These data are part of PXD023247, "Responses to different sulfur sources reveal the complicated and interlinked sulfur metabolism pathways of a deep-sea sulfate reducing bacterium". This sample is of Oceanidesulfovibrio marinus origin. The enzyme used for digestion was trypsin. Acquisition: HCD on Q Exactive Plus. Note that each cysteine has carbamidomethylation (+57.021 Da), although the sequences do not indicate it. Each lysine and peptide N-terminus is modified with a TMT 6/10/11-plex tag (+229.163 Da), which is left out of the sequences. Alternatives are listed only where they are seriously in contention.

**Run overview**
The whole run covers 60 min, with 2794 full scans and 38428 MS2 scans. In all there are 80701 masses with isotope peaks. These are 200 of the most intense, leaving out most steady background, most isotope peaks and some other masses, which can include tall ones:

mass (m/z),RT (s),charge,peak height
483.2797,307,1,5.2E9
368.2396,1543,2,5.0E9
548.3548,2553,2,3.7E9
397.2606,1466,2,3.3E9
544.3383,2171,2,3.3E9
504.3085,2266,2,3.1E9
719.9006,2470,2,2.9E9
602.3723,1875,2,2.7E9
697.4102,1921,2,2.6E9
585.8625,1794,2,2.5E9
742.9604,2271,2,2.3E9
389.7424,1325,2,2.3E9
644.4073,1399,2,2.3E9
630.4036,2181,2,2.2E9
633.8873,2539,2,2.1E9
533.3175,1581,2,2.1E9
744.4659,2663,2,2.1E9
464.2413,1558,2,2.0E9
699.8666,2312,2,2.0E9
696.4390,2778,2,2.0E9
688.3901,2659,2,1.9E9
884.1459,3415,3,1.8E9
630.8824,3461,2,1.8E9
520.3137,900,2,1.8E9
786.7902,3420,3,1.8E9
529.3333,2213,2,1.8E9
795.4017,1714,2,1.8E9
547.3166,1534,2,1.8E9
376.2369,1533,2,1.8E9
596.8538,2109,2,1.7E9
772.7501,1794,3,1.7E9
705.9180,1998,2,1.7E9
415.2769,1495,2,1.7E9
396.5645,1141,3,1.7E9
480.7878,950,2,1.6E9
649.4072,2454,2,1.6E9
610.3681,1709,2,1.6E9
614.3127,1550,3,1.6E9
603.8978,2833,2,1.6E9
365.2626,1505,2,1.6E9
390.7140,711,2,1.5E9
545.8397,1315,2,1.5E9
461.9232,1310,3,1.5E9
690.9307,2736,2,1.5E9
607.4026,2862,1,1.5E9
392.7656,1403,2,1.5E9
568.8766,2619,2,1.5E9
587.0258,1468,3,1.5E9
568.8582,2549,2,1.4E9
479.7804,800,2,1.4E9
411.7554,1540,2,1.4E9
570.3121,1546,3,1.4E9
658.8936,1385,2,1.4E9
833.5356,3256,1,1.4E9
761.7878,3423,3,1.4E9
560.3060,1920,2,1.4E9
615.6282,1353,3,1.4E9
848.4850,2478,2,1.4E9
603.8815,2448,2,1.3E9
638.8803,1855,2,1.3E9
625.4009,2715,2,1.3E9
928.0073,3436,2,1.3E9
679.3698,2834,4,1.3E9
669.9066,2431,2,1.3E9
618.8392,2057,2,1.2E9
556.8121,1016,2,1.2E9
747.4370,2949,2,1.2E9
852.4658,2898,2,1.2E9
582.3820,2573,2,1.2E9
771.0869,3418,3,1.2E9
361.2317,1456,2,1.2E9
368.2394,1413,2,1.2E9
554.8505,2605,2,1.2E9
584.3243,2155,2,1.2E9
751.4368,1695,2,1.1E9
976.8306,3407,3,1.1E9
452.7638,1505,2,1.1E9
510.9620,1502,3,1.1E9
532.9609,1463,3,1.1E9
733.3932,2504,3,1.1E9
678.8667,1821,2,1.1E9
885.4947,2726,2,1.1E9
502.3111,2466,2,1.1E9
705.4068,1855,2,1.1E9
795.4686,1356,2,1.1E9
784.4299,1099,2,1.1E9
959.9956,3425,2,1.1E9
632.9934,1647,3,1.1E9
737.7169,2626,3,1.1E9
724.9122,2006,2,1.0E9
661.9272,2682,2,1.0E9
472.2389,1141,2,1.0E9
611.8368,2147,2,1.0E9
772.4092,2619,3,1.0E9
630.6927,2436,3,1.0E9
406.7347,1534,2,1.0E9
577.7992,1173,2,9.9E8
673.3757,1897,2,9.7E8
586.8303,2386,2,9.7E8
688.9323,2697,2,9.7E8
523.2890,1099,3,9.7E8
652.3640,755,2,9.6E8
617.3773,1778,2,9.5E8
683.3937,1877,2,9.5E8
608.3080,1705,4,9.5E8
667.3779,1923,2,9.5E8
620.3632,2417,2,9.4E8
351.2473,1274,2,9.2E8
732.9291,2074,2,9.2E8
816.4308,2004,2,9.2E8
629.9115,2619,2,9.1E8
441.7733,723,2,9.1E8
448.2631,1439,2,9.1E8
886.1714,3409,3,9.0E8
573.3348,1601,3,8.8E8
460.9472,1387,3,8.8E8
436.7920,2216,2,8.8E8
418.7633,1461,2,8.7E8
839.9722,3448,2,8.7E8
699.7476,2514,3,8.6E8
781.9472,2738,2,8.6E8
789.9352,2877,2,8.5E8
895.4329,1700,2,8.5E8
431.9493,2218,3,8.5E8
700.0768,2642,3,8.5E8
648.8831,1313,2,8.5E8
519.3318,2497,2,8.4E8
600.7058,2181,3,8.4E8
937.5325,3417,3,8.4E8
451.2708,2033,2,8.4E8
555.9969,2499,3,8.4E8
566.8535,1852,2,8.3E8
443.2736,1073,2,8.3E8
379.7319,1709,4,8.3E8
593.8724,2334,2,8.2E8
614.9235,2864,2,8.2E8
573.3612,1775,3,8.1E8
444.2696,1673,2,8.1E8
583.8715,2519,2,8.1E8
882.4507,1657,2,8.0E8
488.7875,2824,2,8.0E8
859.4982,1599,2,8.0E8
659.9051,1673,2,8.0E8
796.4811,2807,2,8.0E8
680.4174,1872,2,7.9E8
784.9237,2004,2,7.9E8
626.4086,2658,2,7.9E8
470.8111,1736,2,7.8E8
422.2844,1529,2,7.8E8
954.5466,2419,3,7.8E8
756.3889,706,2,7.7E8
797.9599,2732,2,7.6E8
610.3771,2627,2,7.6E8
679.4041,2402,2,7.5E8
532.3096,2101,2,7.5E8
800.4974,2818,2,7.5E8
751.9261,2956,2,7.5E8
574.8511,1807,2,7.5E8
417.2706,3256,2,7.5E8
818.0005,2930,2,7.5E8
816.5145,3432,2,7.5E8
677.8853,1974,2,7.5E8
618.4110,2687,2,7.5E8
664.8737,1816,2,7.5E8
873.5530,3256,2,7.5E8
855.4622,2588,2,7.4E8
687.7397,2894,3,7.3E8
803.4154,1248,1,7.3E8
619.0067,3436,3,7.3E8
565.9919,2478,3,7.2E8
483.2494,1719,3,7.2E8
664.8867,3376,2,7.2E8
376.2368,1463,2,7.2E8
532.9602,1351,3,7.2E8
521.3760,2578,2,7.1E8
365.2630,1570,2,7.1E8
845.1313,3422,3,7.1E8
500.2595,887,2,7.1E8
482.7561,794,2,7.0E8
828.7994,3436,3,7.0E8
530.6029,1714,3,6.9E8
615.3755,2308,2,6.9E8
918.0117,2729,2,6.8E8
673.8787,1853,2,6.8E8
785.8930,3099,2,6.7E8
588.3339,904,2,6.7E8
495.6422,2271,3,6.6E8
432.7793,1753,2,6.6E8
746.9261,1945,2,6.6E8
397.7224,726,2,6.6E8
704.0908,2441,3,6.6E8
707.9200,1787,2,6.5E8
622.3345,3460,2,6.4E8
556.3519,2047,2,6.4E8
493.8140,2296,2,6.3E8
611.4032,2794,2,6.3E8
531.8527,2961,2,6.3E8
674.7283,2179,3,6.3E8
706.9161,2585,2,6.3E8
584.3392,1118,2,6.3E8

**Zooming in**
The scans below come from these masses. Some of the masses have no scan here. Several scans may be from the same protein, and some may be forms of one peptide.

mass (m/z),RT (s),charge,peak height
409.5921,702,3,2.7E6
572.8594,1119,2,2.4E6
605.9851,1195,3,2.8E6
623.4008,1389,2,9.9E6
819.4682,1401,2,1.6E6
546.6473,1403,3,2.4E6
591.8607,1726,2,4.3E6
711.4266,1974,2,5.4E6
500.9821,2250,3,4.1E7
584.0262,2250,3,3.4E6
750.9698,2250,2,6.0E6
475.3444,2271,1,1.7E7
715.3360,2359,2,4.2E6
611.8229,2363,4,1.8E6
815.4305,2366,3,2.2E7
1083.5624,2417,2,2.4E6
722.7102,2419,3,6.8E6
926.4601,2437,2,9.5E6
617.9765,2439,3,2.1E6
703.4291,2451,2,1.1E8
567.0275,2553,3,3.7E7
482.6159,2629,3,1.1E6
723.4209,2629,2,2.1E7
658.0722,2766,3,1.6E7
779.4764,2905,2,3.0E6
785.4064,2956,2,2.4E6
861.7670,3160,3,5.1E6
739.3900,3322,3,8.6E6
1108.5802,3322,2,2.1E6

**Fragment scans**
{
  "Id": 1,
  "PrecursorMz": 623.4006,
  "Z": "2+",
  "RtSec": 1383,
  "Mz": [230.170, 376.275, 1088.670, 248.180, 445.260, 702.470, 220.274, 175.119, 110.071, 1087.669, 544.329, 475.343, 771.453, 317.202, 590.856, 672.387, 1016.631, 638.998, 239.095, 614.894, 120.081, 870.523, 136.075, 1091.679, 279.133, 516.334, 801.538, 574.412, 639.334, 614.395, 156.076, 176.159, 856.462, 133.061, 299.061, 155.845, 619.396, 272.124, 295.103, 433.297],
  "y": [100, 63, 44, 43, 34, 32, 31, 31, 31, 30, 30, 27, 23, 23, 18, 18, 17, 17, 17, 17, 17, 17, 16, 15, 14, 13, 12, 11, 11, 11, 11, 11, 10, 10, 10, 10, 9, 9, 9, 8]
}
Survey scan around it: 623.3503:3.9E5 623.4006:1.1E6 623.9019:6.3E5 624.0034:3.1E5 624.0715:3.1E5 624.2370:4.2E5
Peak labels:
376.28 y1 +K
475.34 y2 +V
574.41 y3 +V
702.47 y5 +GA
801.54 y6 +V
317.20 b1 +S
445.26 b2 +Q
544.33 b3 +V
672.39 b5 +GA
771.45 b6 +V
870.52 b7 +V
516.33 a3
614.40 p-H2O²⁺
230.17 intact tag
614.89 p-H2O²⁺ 13C
Potential peptides:
* SQVGAVVK (99%)

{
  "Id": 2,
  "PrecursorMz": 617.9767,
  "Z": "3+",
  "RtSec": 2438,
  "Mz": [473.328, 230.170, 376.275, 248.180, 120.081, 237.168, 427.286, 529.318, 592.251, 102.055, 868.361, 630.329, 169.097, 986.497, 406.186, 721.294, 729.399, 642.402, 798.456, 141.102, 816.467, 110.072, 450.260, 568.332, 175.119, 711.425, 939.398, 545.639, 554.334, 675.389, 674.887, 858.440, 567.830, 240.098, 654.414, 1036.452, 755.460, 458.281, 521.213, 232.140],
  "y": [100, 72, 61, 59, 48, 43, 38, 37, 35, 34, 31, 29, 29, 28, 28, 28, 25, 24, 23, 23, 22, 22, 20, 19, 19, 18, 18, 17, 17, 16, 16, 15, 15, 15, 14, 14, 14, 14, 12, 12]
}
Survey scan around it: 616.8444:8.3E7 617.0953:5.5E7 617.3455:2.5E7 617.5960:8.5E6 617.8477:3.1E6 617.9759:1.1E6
Peak labels:
175.12 y1 +R
406.19 y3 +CA
521.21 y4 +D
592.25 y5 +A
721.29 y6 +E
868.36 y7 +F
939.40 y8 +A
1036.45 y9 +P
458.28 b2 +LD
529.32 b3 +A
642.40 b4 +L
816.47 b6 +SS
711.43 b5-H2O
798.46 b6-H2O
102.06 imm E
120.08 imm F
230.17 intact tag
Potential peptides:
* LDALSSPAFEADCAR (99%)

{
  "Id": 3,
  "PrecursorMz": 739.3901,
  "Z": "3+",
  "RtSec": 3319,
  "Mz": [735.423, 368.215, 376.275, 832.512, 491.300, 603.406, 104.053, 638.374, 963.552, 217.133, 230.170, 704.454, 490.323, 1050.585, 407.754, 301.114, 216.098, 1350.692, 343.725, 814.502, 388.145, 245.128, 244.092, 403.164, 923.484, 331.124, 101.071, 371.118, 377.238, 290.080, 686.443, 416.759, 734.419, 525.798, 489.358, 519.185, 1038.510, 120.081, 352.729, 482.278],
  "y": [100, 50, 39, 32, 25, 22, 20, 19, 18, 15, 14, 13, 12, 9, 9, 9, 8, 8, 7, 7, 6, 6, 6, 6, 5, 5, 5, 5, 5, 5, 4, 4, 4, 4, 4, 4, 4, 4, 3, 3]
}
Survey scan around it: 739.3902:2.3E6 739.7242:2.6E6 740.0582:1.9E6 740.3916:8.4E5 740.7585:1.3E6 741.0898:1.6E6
Peak labels:
376.28 y1 +K
491.30 y2 +D
638.37 y3 +F
735.42 y4 +P
368.22 y4²⁺
923.48 y6 +GM
1038.51 y7 +D
377.24 b1 +F
490.32 b2 +I
603.41 b3 +L
704.45 b4 +T
832.51 b5 +Q
963.55 b6 +M
1050.59 b7 +S
1350.69 b10 +QDG
686.44 b4-H2O
814.50 b5-H2O
216.10 int SQ
217.13 int PF-CO
244.09 int QD
245.13 int PF
301.11 int QDG
331.12 int SQD
388.15 int SQDG
101.07 imm Q
104.05 imm M
120.08 imm F
230.17 intact tag
Potential peptides:
* FILTQMSQDGMPFDK (99%)

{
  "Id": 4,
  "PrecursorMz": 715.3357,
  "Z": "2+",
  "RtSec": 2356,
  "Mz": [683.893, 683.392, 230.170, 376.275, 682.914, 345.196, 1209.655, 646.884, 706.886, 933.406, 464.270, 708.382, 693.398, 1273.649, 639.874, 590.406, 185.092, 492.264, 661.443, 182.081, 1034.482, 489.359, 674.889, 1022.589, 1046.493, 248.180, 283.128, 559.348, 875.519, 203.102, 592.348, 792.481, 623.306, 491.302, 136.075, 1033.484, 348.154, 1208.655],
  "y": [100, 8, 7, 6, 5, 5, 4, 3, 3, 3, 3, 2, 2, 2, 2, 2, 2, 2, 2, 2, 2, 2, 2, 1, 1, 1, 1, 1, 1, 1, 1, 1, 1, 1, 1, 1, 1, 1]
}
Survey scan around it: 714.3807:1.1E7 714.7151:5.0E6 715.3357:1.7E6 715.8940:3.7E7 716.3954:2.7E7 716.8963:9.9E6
Peak labels:
182.08 y1 +Y
283.13 y2 +T
933.41 b6
1046.49 b7 +L
136.08 imm Y
230.17 intact tag
Potential peptides:
* GNWCEGLTTY (80%)

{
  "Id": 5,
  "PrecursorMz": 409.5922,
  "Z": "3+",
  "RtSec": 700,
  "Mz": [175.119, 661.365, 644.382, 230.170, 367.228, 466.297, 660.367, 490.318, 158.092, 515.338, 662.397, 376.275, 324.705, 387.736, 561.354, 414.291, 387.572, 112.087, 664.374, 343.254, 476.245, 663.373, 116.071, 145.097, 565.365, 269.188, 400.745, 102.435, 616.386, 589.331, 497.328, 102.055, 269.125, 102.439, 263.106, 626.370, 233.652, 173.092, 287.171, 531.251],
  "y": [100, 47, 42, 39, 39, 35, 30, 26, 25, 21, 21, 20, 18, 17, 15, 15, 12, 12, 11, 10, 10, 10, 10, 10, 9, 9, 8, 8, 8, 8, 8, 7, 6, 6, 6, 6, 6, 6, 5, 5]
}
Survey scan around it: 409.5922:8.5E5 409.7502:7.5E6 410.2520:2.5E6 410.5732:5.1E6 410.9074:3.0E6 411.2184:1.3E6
Peak labels:
376.28 y1 +K
490.32 y2 +N
561.35 y3 +A
662.40 y4 +T
367.23 b1 +H
466.30 b2 +V
233.65 b2²⁺
565.37 b3 +V
324.71 b4-H2O²⁺
230.17 intact tag
Potential peptides:
* HVVTANK (99%)

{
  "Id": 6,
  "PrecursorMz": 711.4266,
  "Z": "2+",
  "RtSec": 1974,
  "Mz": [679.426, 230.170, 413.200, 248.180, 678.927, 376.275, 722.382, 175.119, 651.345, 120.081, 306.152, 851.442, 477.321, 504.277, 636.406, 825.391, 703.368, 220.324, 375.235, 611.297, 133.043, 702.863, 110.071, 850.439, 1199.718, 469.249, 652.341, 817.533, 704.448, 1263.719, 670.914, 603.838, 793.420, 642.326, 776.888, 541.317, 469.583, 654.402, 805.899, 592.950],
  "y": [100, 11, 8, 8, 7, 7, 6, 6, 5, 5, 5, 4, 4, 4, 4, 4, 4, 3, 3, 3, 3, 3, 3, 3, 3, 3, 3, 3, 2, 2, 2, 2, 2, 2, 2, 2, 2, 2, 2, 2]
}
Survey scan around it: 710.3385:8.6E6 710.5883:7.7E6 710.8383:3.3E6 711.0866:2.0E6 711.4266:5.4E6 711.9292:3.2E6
Peak labels:
376.28 y1 +K
477.32 y2 +T
704.45 y4 +NI
817.53 y5 +I
541.32 b3-CH4SO
654.40 b4-CH4SO
679.43 p-CH4SO²⁺
230.17 intact tag
Potential peptides:
* M(ox)EVINITK (90%)

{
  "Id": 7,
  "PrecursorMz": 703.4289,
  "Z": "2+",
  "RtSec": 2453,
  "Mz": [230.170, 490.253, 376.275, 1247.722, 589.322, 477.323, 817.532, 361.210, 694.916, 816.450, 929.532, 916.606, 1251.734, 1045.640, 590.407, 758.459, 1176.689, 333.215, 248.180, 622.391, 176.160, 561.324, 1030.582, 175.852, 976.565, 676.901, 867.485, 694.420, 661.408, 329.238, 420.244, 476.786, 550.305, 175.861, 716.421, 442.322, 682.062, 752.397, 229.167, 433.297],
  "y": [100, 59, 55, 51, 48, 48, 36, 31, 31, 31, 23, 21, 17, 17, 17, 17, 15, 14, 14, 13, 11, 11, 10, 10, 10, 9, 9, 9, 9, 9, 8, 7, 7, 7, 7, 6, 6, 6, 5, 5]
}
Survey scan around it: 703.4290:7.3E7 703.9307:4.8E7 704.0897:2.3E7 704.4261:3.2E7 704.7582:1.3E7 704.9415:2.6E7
Relative to scan 6, the neutral mass is about 16.00 Da lighter. Recurring here: that scan's y1, y2 and y5.
Peak labels:
376.28 y1 +K
477.32 y2 +T
590.41 y3 +I
817.53 y5 +IN
916.61 y6 +V
1045.64 y7 +E
361.21 b1 +M
490.25 b2 +E
589.32 b3 +V
816.45 b5 +IN
929.53 b6 +I
1030.58 b7 +T
333.22 a1
561.32 a3
694.42 p-H2O²⁺
694.92 p-NH3²⁺
230.17 intact tag
Potential peptides:
* MEVINITK (99%)

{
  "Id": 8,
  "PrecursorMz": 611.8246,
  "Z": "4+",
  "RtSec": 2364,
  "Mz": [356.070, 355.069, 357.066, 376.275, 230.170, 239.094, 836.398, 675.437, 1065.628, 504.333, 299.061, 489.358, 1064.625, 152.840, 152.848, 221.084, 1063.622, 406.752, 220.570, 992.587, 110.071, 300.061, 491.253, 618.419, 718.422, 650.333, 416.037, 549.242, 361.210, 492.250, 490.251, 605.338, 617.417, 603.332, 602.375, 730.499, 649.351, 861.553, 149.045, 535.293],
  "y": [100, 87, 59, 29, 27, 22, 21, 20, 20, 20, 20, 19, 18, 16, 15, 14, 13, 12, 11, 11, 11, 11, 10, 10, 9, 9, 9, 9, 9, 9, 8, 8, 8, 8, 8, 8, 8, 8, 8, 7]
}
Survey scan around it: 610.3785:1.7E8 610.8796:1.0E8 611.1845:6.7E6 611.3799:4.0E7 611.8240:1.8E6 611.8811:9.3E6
Peak labels:
376.28 y1 +K
535.29 y8²⁺
649.35 y10²⁺ +DI
650.33 b4
836.40 b6 +AD
110.07 imm H
230.17 intact tag
Potential peptides:
* GYAEADPTLDIEGIDAAHK (90%)
Likely also present: MELLGAK, charge 2, m/z 610.38; its peaks: b2 490.25, y3 504.33, b3 603.33, y4 617.42, y5 730.50

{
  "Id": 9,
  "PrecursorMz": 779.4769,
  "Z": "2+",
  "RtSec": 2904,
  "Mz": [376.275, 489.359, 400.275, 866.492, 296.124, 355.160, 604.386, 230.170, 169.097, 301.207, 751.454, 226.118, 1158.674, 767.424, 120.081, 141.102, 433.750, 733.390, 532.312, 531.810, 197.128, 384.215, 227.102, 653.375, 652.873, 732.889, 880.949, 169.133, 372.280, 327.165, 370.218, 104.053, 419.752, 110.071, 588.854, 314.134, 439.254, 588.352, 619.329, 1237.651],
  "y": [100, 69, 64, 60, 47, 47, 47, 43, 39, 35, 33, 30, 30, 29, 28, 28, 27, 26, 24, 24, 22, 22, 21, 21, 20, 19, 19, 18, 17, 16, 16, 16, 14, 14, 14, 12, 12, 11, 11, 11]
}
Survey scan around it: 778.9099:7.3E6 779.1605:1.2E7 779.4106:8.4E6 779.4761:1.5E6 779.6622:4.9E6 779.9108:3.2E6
Peak labels: none
Potential peptides: unidentified

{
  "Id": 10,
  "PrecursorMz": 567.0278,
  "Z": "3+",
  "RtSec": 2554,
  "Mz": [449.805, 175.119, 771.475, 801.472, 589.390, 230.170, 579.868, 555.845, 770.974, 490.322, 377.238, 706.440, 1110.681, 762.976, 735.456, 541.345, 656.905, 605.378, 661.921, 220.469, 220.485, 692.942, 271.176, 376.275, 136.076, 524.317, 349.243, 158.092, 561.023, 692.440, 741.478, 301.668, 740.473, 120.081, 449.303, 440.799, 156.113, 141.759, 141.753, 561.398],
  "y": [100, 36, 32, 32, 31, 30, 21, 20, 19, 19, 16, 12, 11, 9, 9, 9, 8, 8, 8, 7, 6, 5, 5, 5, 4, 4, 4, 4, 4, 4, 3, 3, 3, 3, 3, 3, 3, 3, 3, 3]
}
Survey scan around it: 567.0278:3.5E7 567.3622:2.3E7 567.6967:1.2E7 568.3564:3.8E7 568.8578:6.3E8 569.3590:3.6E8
Peak labels:
175.12 y1 +R
541.35 y5
271.18 y5²⁺
449.81 y6²⁺ +K
1110.68 y8 +PD
555.85 y8²⁺
605.38 y9²⁺ +V
661.92 y10²⁺ +L
377.24 b1 +F
490.32 b2 +L
589.39 b3 +V
801.47 b5 +PD
579.87 b6²⁺ +K
656.91 b8²⁺ +PG
706.44 b9²⁺ +V
762.98 b10²⁺ +L
158.09 y1-NH3
524.32 y5-NH3
349.24 a1
561.40 a3
561.02 p-H2O³⁺
120.08 imm F
230.17 intact tag
Potential peptides:
* FLVPDKPGVLR (99%)

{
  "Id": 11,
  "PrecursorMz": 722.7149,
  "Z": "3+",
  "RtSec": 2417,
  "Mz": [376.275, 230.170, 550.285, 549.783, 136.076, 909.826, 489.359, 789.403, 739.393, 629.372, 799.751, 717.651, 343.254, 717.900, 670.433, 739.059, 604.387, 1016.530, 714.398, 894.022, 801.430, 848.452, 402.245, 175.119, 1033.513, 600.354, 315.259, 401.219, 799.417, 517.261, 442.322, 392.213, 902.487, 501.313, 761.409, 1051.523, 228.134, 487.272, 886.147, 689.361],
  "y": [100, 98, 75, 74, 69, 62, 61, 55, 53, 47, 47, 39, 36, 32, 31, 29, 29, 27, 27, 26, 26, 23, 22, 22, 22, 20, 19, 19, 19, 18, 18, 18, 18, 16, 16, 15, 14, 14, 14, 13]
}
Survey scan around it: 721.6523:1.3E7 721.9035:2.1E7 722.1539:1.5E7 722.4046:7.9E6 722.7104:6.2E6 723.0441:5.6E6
Peak labels:
175.12 y1 +R
402.25 y3 +LN
501.31 y4 +V
629.37 y6 +GA
789.40 y7 +C
902.49 y8 +L
1016.53 y9 +N
487.27 b2 +EQ
600.35 b3 +L
714.40 b4 +N
801.43 b5 +S
1051.52 b7 +YS
1033.51 b7-H2O
228.13 int GAV
136.08 imm Y
230.17 intact tag
Potential peptides:
* EQLNSYSVNLCGAVLNR (99%)

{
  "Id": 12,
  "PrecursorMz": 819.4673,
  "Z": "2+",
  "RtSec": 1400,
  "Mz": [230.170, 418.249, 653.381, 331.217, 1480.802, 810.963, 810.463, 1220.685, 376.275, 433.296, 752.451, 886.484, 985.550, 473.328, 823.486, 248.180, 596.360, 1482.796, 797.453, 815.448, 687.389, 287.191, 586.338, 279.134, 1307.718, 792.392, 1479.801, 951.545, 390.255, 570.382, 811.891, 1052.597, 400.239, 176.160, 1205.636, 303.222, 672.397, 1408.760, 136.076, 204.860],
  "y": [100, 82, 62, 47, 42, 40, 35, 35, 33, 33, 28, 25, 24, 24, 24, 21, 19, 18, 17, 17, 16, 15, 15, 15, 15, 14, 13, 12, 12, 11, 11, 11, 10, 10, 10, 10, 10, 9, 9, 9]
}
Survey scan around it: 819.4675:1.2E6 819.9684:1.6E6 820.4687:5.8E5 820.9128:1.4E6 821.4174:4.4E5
Peak labels:
376.28 y1 +K
433.30 y2 +G
596.36 y3 +Y
653.38 y4 +G
752.45 y5 +V
823.49 y6 +A
951.55 y7 +Q
1052.60 y8 +T
1220.69 y10 +PA
1307.72 y11 +S
331.22 b1 +T
418.25 b2 +S
586.34 b4 +PA
687.39 b5 +T
815.45 b6 +Q
886.48 b7 +A
985.55 b8 +V
1205.64 b10 +GY
400.24 b2-H2O
303.22 a1
390.26 a2
810.46 p-H2O²⁺
136.08 imm Y
230.17 intact tag
810.96 p-H2O²⁺ 13C
Potential peptides:
* TSPATQAVGYGK (99%)

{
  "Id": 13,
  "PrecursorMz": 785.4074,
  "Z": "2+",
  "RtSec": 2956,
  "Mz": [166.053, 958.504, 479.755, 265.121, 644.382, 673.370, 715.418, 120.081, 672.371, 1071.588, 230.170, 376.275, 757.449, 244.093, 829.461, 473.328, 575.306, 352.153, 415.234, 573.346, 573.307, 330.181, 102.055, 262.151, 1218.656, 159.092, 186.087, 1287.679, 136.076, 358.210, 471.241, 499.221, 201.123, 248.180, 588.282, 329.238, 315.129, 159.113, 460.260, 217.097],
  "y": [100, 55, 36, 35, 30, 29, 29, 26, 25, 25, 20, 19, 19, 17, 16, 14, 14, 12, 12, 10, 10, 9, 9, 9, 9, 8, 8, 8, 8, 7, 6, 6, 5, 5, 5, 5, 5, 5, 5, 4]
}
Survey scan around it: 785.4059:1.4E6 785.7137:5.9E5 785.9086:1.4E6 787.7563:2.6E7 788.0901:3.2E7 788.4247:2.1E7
Peak labels:
166.05 y1 +M(ox)
265.12 y2 +V
352.15 y3 +S
499.22 y4 +F
460.26 b2 +ET
573.35 b3 +L
644.38 b4 +A
715.42 b5 +A
829.46 b6 +N
958.50 b7 +E
1071.59 b8 +L
1218.66 b9 +F
201.12 y2-CH4SO
1287.68 b10-H2O
186.09 int AN
244.09 int NE
315.13 int ANE
102.06 imm E
120.08 imm F
230.17 intact tag
Potential peptides:
* ETLAANELFSVM(ox) (99%)

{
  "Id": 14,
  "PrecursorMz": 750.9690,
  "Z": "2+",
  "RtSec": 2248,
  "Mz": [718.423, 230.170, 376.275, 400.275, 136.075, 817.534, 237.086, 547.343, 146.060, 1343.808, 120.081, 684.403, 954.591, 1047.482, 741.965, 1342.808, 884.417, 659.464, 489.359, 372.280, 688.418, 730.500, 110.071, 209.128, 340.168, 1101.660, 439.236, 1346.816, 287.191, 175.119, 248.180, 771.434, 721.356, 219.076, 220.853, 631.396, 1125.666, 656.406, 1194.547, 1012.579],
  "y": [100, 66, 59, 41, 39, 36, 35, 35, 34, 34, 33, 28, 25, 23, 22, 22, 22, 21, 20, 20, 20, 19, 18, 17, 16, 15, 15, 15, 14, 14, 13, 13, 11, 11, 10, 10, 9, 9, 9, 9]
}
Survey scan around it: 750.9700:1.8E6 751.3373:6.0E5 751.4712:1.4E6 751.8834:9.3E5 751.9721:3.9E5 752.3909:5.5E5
Peak labels:
376.28 y1 +K
489.36 y2 +L
659.46 y4 +GL
730.50 y5 +A
817.53 y6 +S
954.59 y7 +H
1101.66 y8 +F
287.19 b1 +G
400.28 b2 +I
547.34 b3 +F
684.40 b4 +H
771.43 b5 +S
1012.58 b8 +AGL
1125.67 b9 +L
372.28 a2
656.41 a4
741.97 p-H2O²⁺
110.07 imm H
120.08 imm F
230.17 intact tag
Potential peptides:
* GIFHSAGLLK (99%)

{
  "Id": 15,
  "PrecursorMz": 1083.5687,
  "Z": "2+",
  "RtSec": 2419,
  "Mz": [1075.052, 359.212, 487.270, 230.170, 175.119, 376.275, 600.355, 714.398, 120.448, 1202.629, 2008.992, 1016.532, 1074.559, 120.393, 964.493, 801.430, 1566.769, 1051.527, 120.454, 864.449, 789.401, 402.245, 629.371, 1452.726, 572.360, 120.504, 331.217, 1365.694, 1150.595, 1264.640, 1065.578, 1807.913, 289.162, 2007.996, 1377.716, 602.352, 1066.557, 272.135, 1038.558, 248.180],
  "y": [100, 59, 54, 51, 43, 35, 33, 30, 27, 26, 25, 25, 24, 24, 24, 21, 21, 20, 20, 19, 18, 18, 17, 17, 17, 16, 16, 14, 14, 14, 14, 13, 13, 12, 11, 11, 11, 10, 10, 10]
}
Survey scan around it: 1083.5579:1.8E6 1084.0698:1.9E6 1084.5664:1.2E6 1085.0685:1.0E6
Same neutral mass as scan 11, at another charge and at about the same time. The peaks in common include that scan's b4, b5, b7, y1, y3, y6, y7 and y9.
Peak labels:
175.12 y1 +R
289.16 y2 +N
402.25 y3 +L
629.37 y6 +GAV
789.40 y7 +C
1016.53 y9 +NL
1202.63 y11 +SV
1365.69 y12 +Y
1452.73 y13 +S
1566.77 y14 +N
1807.91 y16 +QL
359.21 b1 +E
487.27 b2 +Q
600.36 b3 +L
714.40 b4 +N
801.43 b5 +S
964.49 b6 +Y
1051.53 b7 +S
1150.60 b8 +V
1264.64 b9 +N
1377.72 b10 +L
272.14 y2-NH3
331.22 a1
1074.56 p-H2O²⁺
1075.05 p-NH3²⁺
230.17 intact tag
Potential peptides:
* EQLNSYSVNLCGAVLNR (99%)

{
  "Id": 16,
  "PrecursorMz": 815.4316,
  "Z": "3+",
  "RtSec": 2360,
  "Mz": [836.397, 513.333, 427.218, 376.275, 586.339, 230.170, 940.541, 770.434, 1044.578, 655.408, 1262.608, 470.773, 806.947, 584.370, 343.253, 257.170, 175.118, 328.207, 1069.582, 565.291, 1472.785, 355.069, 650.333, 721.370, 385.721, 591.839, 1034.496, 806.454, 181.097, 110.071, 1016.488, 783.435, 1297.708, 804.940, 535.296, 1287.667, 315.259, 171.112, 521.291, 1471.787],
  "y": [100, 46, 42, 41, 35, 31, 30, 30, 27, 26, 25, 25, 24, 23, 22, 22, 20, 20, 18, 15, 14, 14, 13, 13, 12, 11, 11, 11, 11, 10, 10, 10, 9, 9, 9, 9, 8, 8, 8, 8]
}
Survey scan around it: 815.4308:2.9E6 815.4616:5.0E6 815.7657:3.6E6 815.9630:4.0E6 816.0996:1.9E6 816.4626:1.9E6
Same neutral mass as scan 8, in a different charge state and at about the same time. The peaks in common include that scan's b4, b6, y1 and y8²⁺.
Peak labels:
376.28 y1 +K
513.33 y2 +H
257.17 y2²⁺
584.37 y3 +A
655.41 y4 +A
328.21 y4²⁺
770.43 y5 +D
385.72 y5²⁺
940.54 y7 +GI
470.77 y7²⁺
1069.58 y8 +E
535.30 y8²⁺
591.84 y9²⁺ +I
804.94 y13²⁺
521.29 b3 +GYA
650.33 b4 +E
721.37 b5 +A
836.40 b6 +D
1034.50 b8 +PT
1262.61 b10 +LD
1016.49 b8-H2O
171.11 int GI
427.22 int DPTL
110.07 imm H
230.17 intact tag
Potential peptides:
* GYAEADPTLDIEGIDAAHK (99%)

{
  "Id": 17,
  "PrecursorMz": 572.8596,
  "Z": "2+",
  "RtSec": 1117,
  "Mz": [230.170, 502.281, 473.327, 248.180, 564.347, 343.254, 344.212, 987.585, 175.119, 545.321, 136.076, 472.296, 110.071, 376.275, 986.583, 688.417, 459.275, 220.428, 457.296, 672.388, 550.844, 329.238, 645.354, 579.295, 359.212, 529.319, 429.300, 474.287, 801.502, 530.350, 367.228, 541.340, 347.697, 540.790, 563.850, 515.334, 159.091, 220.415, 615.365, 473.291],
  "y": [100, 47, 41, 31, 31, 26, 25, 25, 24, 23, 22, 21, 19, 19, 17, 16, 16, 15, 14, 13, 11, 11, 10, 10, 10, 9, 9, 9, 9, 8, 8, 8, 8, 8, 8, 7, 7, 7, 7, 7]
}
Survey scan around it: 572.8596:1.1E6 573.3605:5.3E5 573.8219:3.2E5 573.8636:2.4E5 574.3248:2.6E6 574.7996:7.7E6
Peak labels: none
Potential peptides: unassigned

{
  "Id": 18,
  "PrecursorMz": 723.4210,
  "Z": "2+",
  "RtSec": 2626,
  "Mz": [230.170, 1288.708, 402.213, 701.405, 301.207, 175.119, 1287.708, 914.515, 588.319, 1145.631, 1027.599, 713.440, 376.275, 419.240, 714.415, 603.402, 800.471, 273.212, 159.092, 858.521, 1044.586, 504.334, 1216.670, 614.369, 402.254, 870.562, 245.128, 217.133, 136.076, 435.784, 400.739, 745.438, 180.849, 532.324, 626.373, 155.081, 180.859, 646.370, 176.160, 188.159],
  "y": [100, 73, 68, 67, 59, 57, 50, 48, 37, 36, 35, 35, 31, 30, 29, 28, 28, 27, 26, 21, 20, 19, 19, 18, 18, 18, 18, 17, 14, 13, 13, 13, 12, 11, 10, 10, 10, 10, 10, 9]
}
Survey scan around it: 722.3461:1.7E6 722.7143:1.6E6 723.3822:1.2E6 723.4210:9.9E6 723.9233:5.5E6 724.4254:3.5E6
Peak labels:
175.12 y1 +R
419.24 y3 +PF
532.32 y4 +L
646.37 y5 +N
745.44 y6 +V
858.52 y7 +I
1044.59 y9 +GE
1145.63 y10 +T
301.21 b1 +A
402.25 b2 +T
588.32 b4 +GE
701.41 b5 +I
800.47 b6 +V
914.52 b7 +N
1027.60 b8 +L
402.21 y3-NH3
273.21 a1
714.42 p-H2O²⁺
217.13 int PF-CO
245.13 int PF
230.17 intact tag
Potential peptides:
* ATGEIVNLPFR (99%)

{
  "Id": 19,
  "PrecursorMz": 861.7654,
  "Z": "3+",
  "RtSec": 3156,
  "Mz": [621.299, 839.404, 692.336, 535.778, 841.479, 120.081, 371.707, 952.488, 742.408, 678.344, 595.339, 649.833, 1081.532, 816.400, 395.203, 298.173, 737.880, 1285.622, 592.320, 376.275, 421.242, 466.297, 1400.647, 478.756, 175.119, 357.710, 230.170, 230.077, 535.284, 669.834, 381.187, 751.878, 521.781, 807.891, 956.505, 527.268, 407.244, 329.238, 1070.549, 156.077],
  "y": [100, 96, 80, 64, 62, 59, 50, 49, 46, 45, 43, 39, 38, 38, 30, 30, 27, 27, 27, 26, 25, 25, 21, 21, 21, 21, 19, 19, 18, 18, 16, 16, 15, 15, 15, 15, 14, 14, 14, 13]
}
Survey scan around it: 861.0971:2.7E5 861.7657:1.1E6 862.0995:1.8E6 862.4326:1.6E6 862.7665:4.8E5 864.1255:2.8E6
Peak labels:
175.12 y1 +R
395.20 y3 +GY
621.30 y5 +PE
692.34 y6 +A
839.40 y7 +F
952.49 y8 +L
1081.53 y9 +E
1285.62 y11 +GF
1400.65 y12 +D
329.24 b1 +V
466.30 b2 +H
595.34 b3 +E
298.17 b3²⁺
742.41 b4 +F
371.71 b4²⁺
841.48 b5 +V
421.24 b5²⁺
956.51 b6 +N(deam)
478.76 b6²⁺
1070.55 b7 +N
535.78 b7²⁺
592.32 b8²⁺ +L
649.83 b9²⁺ +D
678.34 b10²⁺ +G
751.88 b11²⁺ +F
816.40 b12²⁺ +E
527.27 b7-NH3²⁺
669.83 b10-NH3²⁺
807.89 b12-NH3²⁺
230.08 int N(deam)N
120.08 imm F
230.17 intact tag
Potential peptides:
* VHEFVN(deam)NLDGFELFAPEGYR (98%)

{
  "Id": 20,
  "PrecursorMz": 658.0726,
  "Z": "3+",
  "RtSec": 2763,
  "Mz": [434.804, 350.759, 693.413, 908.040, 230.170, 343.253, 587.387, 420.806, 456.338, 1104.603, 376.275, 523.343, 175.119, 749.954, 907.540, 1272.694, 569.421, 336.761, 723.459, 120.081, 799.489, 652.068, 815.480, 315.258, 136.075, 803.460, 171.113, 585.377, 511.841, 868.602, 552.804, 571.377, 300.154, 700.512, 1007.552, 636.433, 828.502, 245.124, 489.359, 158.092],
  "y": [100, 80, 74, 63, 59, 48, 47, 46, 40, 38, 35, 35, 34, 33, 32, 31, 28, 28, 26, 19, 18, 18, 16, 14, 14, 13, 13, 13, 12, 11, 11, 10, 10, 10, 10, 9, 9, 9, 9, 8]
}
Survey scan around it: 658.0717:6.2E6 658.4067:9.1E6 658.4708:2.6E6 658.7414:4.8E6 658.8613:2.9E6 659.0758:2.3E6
Peak labels:
175.12 y1 +R
587.39 y5
803.46 y7 +TD
1007.55 y9 +GF
1104.60 y10 +P
552.80 y10²⁺
1272.69 y12 +PA
815.48 y13²⁺ +K
343.25 b1 +L
700.51 b2 +K
350.76 b2²⁺
868.60 b4 +PA
434.80 b4²⁺
511.84 b6²⁺ +PG
585.38 b7²⁺ +F
693.41 b9²⁺ +TD
749.95 b10²⁺ +L
799.49 b11²⁺ +V
158.09 y1-NH3
245.12 y2-NH3
315.26 a1
652.07 p-H2O³⁺
120.08 imm F
230.17 intact tag
Potential peptides:
* LKPAPGFTDLVLSR (99%)

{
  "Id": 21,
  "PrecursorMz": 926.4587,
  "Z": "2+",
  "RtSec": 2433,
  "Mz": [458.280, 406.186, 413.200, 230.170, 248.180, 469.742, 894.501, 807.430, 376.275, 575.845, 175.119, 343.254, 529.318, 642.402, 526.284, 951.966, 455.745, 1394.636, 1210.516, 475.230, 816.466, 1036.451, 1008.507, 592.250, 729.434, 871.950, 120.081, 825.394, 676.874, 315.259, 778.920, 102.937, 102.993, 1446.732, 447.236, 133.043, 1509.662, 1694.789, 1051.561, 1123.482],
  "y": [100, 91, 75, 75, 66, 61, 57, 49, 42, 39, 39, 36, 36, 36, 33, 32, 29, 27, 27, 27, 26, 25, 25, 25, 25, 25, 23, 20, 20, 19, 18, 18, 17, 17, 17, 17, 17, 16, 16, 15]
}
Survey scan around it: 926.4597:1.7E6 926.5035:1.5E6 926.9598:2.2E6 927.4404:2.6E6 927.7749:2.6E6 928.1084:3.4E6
The same neutral mass as scan 2, at another charge and at about the same time. Shared peaks include that scan's b2, b3, b4, b6, y1, y3, y5 and y9.
Peak labels:
175.12 y1 +R
406.19 y3 +CA
592.25 y5 +AD
1036.45 y9
1123.48 y10 +S
1210.52 y11 +S
1394.64 y13 +AL
1509.66 y14 +D
343.25 b1 +L
458.28 b2 +D
529.32 b3 +A
642.40 b4 +L
729.43 b5 +S
816.47 b6 +S
1446.73 b12
315.26 a1
120.08 imm F
133.04 imm C(cam)
230.17 intact tag
Potential peptides:
* LDALSSPAFEADCAR (99%)

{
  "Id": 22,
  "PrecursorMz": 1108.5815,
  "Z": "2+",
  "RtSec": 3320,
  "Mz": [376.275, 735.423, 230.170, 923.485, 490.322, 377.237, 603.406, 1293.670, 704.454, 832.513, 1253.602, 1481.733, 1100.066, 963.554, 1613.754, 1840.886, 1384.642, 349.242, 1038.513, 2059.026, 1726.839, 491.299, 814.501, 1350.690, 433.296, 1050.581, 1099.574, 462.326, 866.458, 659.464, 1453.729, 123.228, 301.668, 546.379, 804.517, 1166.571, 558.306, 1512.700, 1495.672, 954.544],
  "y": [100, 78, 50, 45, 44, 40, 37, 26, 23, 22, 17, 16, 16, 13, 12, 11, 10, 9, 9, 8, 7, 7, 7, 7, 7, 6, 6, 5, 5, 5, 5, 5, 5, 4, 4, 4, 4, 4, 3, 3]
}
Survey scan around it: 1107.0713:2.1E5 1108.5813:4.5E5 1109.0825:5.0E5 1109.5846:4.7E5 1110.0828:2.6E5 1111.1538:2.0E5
The same neutral mass as scan 3, in a different charge state and at about the same time. Shared peaks include scan 3's b6, b7, b10, y1, y2, y4, y6 and y7.
Peak labels:
376.28 y1 +K
491.30 y2 +D
735.42 y4 +PF
866.46 y5 +M
923.49 y6 +G
1038.51 y7 +D
1166.57 y8 +Q
1253.60 y9 +S
1384.64 y10 +M
1512.70 y11 +Q
1613.75 y12 +T
1726.84 y13 +L
377.24 b1 +F
490.32 b2 +I
603.41 b3 +L
704.45 b4 +T
832.51 b5 +Q
963.55 b6 +M
1050.58 b7 +S
1293.67 b9 +QD
1350.69 b10 +G
1481.73 b11 +M
1840.89 b14 +PFD
1495.67 y11-NH3
814.50 b5-H2O
349.24 a1
462.33 a2
804.52 a5
1453.73 a11
1099.57 p-H2O²⁺
1100.07 p-NH3²⁺
230.17 intact tag
Potential peptides:
* FILTQMSQDGMPFDK (99%)

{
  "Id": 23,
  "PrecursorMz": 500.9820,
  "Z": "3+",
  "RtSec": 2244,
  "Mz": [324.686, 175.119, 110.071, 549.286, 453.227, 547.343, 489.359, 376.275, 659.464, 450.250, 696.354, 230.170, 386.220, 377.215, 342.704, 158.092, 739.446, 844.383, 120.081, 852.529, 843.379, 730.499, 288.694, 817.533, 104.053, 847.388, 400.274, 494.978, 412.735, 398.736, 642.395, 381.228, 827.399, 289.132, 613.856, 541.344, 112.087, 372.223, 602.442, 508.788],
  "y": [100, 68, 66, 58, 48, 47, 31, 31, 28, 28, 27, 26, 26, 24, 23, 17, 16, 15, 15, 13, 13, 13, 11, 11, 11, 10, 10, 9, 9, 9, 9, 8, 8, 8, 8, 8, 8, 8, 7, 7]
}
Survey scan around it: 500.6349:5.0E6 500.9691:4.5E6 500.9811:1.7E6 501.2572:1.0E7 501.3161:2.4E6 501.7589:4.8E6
Same neutral mass as scan 14, at another charge and at about the same time. Shared peaks include scan 14's b2, b3, y1, y2, y4, y5 and y6.
Peak labels:
376.28 y1 +K
489.36 y2 +L
602.44 y3 +L
659.46 y4 +G
730.50 y5 +A
817.53 y6 +S
400.27 b2 +GI
547.34 b3 +F
342.70 b4²⁺ +H
386.22 b5²⁺ +S
450.25 b7²⁺ +AG
377.22 b5-H2O²⁺
412.74 b6-H2O²⁺
494.98 p-H2O³⁺
110.07 imm H
120.08 imm F
230.17 intact tag
Potential peptides:
* GIFHSAGLLK (99%)

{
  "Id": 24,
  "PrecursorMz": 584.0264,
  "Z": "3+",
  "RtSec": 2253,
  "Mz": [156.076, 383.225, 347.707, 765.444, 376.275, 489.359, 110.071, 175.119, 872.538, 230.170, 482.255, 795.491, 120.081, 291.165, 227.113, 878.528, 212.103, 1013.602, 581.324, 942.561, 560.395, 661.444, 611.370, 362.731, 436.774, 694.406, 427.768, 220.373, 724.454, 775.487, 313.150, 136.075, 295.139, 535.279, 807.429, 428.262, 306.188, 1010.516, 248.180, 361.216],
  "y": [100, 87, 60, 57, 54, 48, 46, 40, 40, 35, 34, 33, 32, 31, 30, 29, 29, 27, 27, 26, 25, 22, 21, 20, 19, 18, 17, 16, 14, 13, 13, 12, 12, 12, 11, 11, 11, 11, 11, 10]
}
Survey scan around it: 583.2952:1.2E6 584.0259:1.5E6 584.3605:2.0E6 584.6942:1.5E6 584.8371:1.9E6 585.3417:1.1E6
Peak labels:
376.28 y1 +K
489.36 y2 +L
560.40 y3 +A
661.44 y4 +T
775.49 y5 +N
872.54 y6 +P
436.77 y6²⁺
482.26 b2 +DH
581.32 b3 +V
291.17 b3²⁺
694.41 b4 +L
347.71 b4²⁺
765.44 b5 +A
383.23 b5²⁺
878.53 b6 +L
427.77 y6-H2O²⁺
428.26 y6-NH3²⁺
212.10 int PN
295.14 int PNT-H2O
313.15 int PNT
110.07 imm H
230.17 intact tag
Potential peptides:
* DHVLALPNTALK (99%)

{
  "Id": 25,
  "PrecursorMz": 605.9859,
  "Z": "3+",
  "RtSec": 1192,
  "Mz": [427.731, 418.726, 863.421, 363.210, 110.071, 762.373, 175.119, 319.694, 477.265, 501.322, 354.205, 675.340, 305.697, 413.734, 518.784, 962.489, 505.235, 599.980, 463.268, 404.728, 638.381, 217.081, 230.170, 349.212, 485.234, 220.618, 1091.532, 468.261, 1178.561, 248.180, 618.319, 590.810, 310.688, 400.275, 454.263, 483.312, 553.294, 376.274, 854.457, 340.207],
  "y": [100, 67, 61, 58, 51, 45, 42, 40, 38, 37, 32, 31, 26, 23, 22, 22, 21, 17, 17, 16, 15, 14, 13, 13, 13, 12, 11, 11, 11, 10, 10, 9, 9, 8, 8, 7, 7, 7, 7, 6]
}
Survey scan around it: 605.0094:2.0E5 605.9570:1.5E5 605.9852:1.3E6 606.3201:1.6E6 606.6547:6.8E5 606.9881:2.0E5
Peak labels:
175.12 y1 +R
505.24 y5
618.32 y6 +L
675.34 y7 +G
762.37 y8 +S
863.42 y9 +T
962.49 y10 +V
1091.53 y11 +E
1178.56 y12 +S
400.28 b2 +GL
501.32 b3 +T
638.38 b4 +H
319.69 b4²⁺
363.21 b5²⁺ +S
854.46 b6 +E
427.73 b6²⁺
477.27 b7²⁺ +V
483.31 b3-H2O
310.69 b4-H2O²⁺
354.21 b5-H2O²⁺
418.73 b6-H2O²⁺
468.26 b7-H2O²⁺
518.78 b8-H2O²⁺
590.81 b10-H2O²⁺
599.98 p-H2O³⁺
217.08 int SE
110.07 imm H
230.17 intact tag
Potential peptides:
* GLTHSEVTSGLSAGDR (99%)

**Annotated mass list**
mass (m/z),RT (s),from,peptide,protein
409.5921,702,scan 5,HVVTANK,Homoserine dehydrogenase (A0ABX6NFR6)
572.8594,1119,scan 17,unknown,-
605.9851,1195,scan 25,GLTHSEVTSGLSAGDR,Efflux RND transporter periplasmic adaptor subunit (A0ABX6NF06)
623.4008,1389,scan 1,SQVGAVVK,Efflux RND transporter periplasmic adaptor subunit (A0ABX6NF06)
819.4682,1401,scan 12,TSPATQAVGYGK,M1 family metallopeptidase (A0ABX6NEV9)
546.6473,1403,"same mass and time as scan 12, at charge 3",TSPATQAVGYGK,M1 family metallopeptidase (A0ABX6NEV9)
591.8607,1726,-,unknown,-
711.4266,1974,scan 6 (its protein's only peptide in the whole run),M(ox)EVINITK,Heterodisulfide reductase subunit C (A0A6P1ZB23) (rests on one peptide)
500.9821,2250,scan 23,GIFHSAGLLK,Anti-sigma factor antagonist (A0A6P1ZM65)
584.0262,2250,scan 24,DHVLALPNTALK,Efflux RND transporter periplasmic adaptor subunit (A0ABX6NF06)
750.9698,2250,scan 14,GIFHSAGLLK,Anti-sigma factor antagonist (A0A6P1ZM65)
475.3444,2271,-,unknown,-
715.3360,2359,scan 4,GNWCEGLTTY (uncertain),"M1 family metallopeptidase (A0ABX6NEV9), if the peptide is right"
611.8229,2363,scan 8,GYAEADPTLDIEGIDAAHK,Homoserine dehydrogenase (A0ABX6NFR6)
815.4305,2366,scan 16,GYAEADPTLDIEGIDAAHK,Homoserine dehydrogenase (A0ABX6NFR6)
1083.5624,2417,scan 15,EQLNSYSVNLCGAVLNR,CpsD/CapB family tyrosine-protein kinase (A0ABX6NAU7)
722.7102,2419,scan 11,EQLNSYSVNLCGAVLNR,CpsD/CapB family tyrosine-protein kinase (A0ABX6NAU7)
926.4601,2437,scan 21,LDALSSPAFEADCAR,Anti-sigma factor antagonist (A0A6P1ZM65)
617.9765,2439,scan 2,LDALSSPAFEADCAR,Anti-sigma factor antagonist (A0A6P1ZM65)
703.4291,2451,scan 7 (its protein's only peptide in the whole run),MEVINITK,Heterodisulfide reductase subunit C (A0A6P1ZB23) (rests on one peptide)
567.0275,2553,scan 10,FLVPDKPGVLR,Homoserine dehydrogenase (A0ABX6NFR6)
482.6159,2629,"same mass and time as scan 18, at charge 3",ATGEIVNLPFR,Efflux RND transporter periplasmic adaptor subunit (A0ABX6NF06)
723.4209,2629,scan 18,ATGEIVNLPFR,Efflux RND transporter periplasmic adaptor subunit (A0ABX6NF06)
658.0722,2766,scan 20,LKPAPGFTDLVLSR,CpsD/CapB family tyrosine-protein kinase (A0ABX6NAU7)
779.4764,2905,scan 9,unknown,-
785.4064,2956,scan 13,ETLAANELFSVM(ox),Homoserine dehydrogenase (A0ABX6NFR6)
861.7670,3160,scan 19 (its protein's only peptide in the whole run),VHEFVN(deam)NLDGFELFAPEGYR,Alanine--glyoxylate aminotransferase family protein (A0ABX6NMI2) (rests on one peptide)
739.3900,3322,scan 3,FILTQMSQDGMPFDK,Homoserine dehydrogenase (A0ABX6NFR6)
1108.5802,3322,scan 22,FILTQMSQDGMPFDK,Homoserine dehydrogenase (A0ABX6NFR6)

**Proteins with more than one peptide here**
- Scans 1, 18, 24 and 25: 4 peptides of Efflux RND transporter periplasmic adaptor subunit (E8L03_09785, A0ABX6NF06). These scans cover residues 55-62, 67-77, 290-301 and 336-351 of its 371 residues.
- Scans 2, 14, 21 and 23: 2 peptides of Anti-sigma factor antagonist (DQK91_01425, A0A6P1ZM65). These scans cover residues 64-78 and 130-139 of its 157 residues.
- Scans 3, 5, 8, 10, 13, 16 and 22: 5 peptides of Homoserine dehydrogenase (E8L03_09420, A0ABX6NFR6). These scans cover residues 133-139, 178-189, 198-212, 221-239 and 386-396 of its 462 residues.
- Scans 11, 15 and 20: 2 peptides of CpsD/CapB family tyrosine-protein kinase (E8L03_01680, A0ABX6NAU7). These scans cover residues 95-108 and 200-216 of its 229 residues.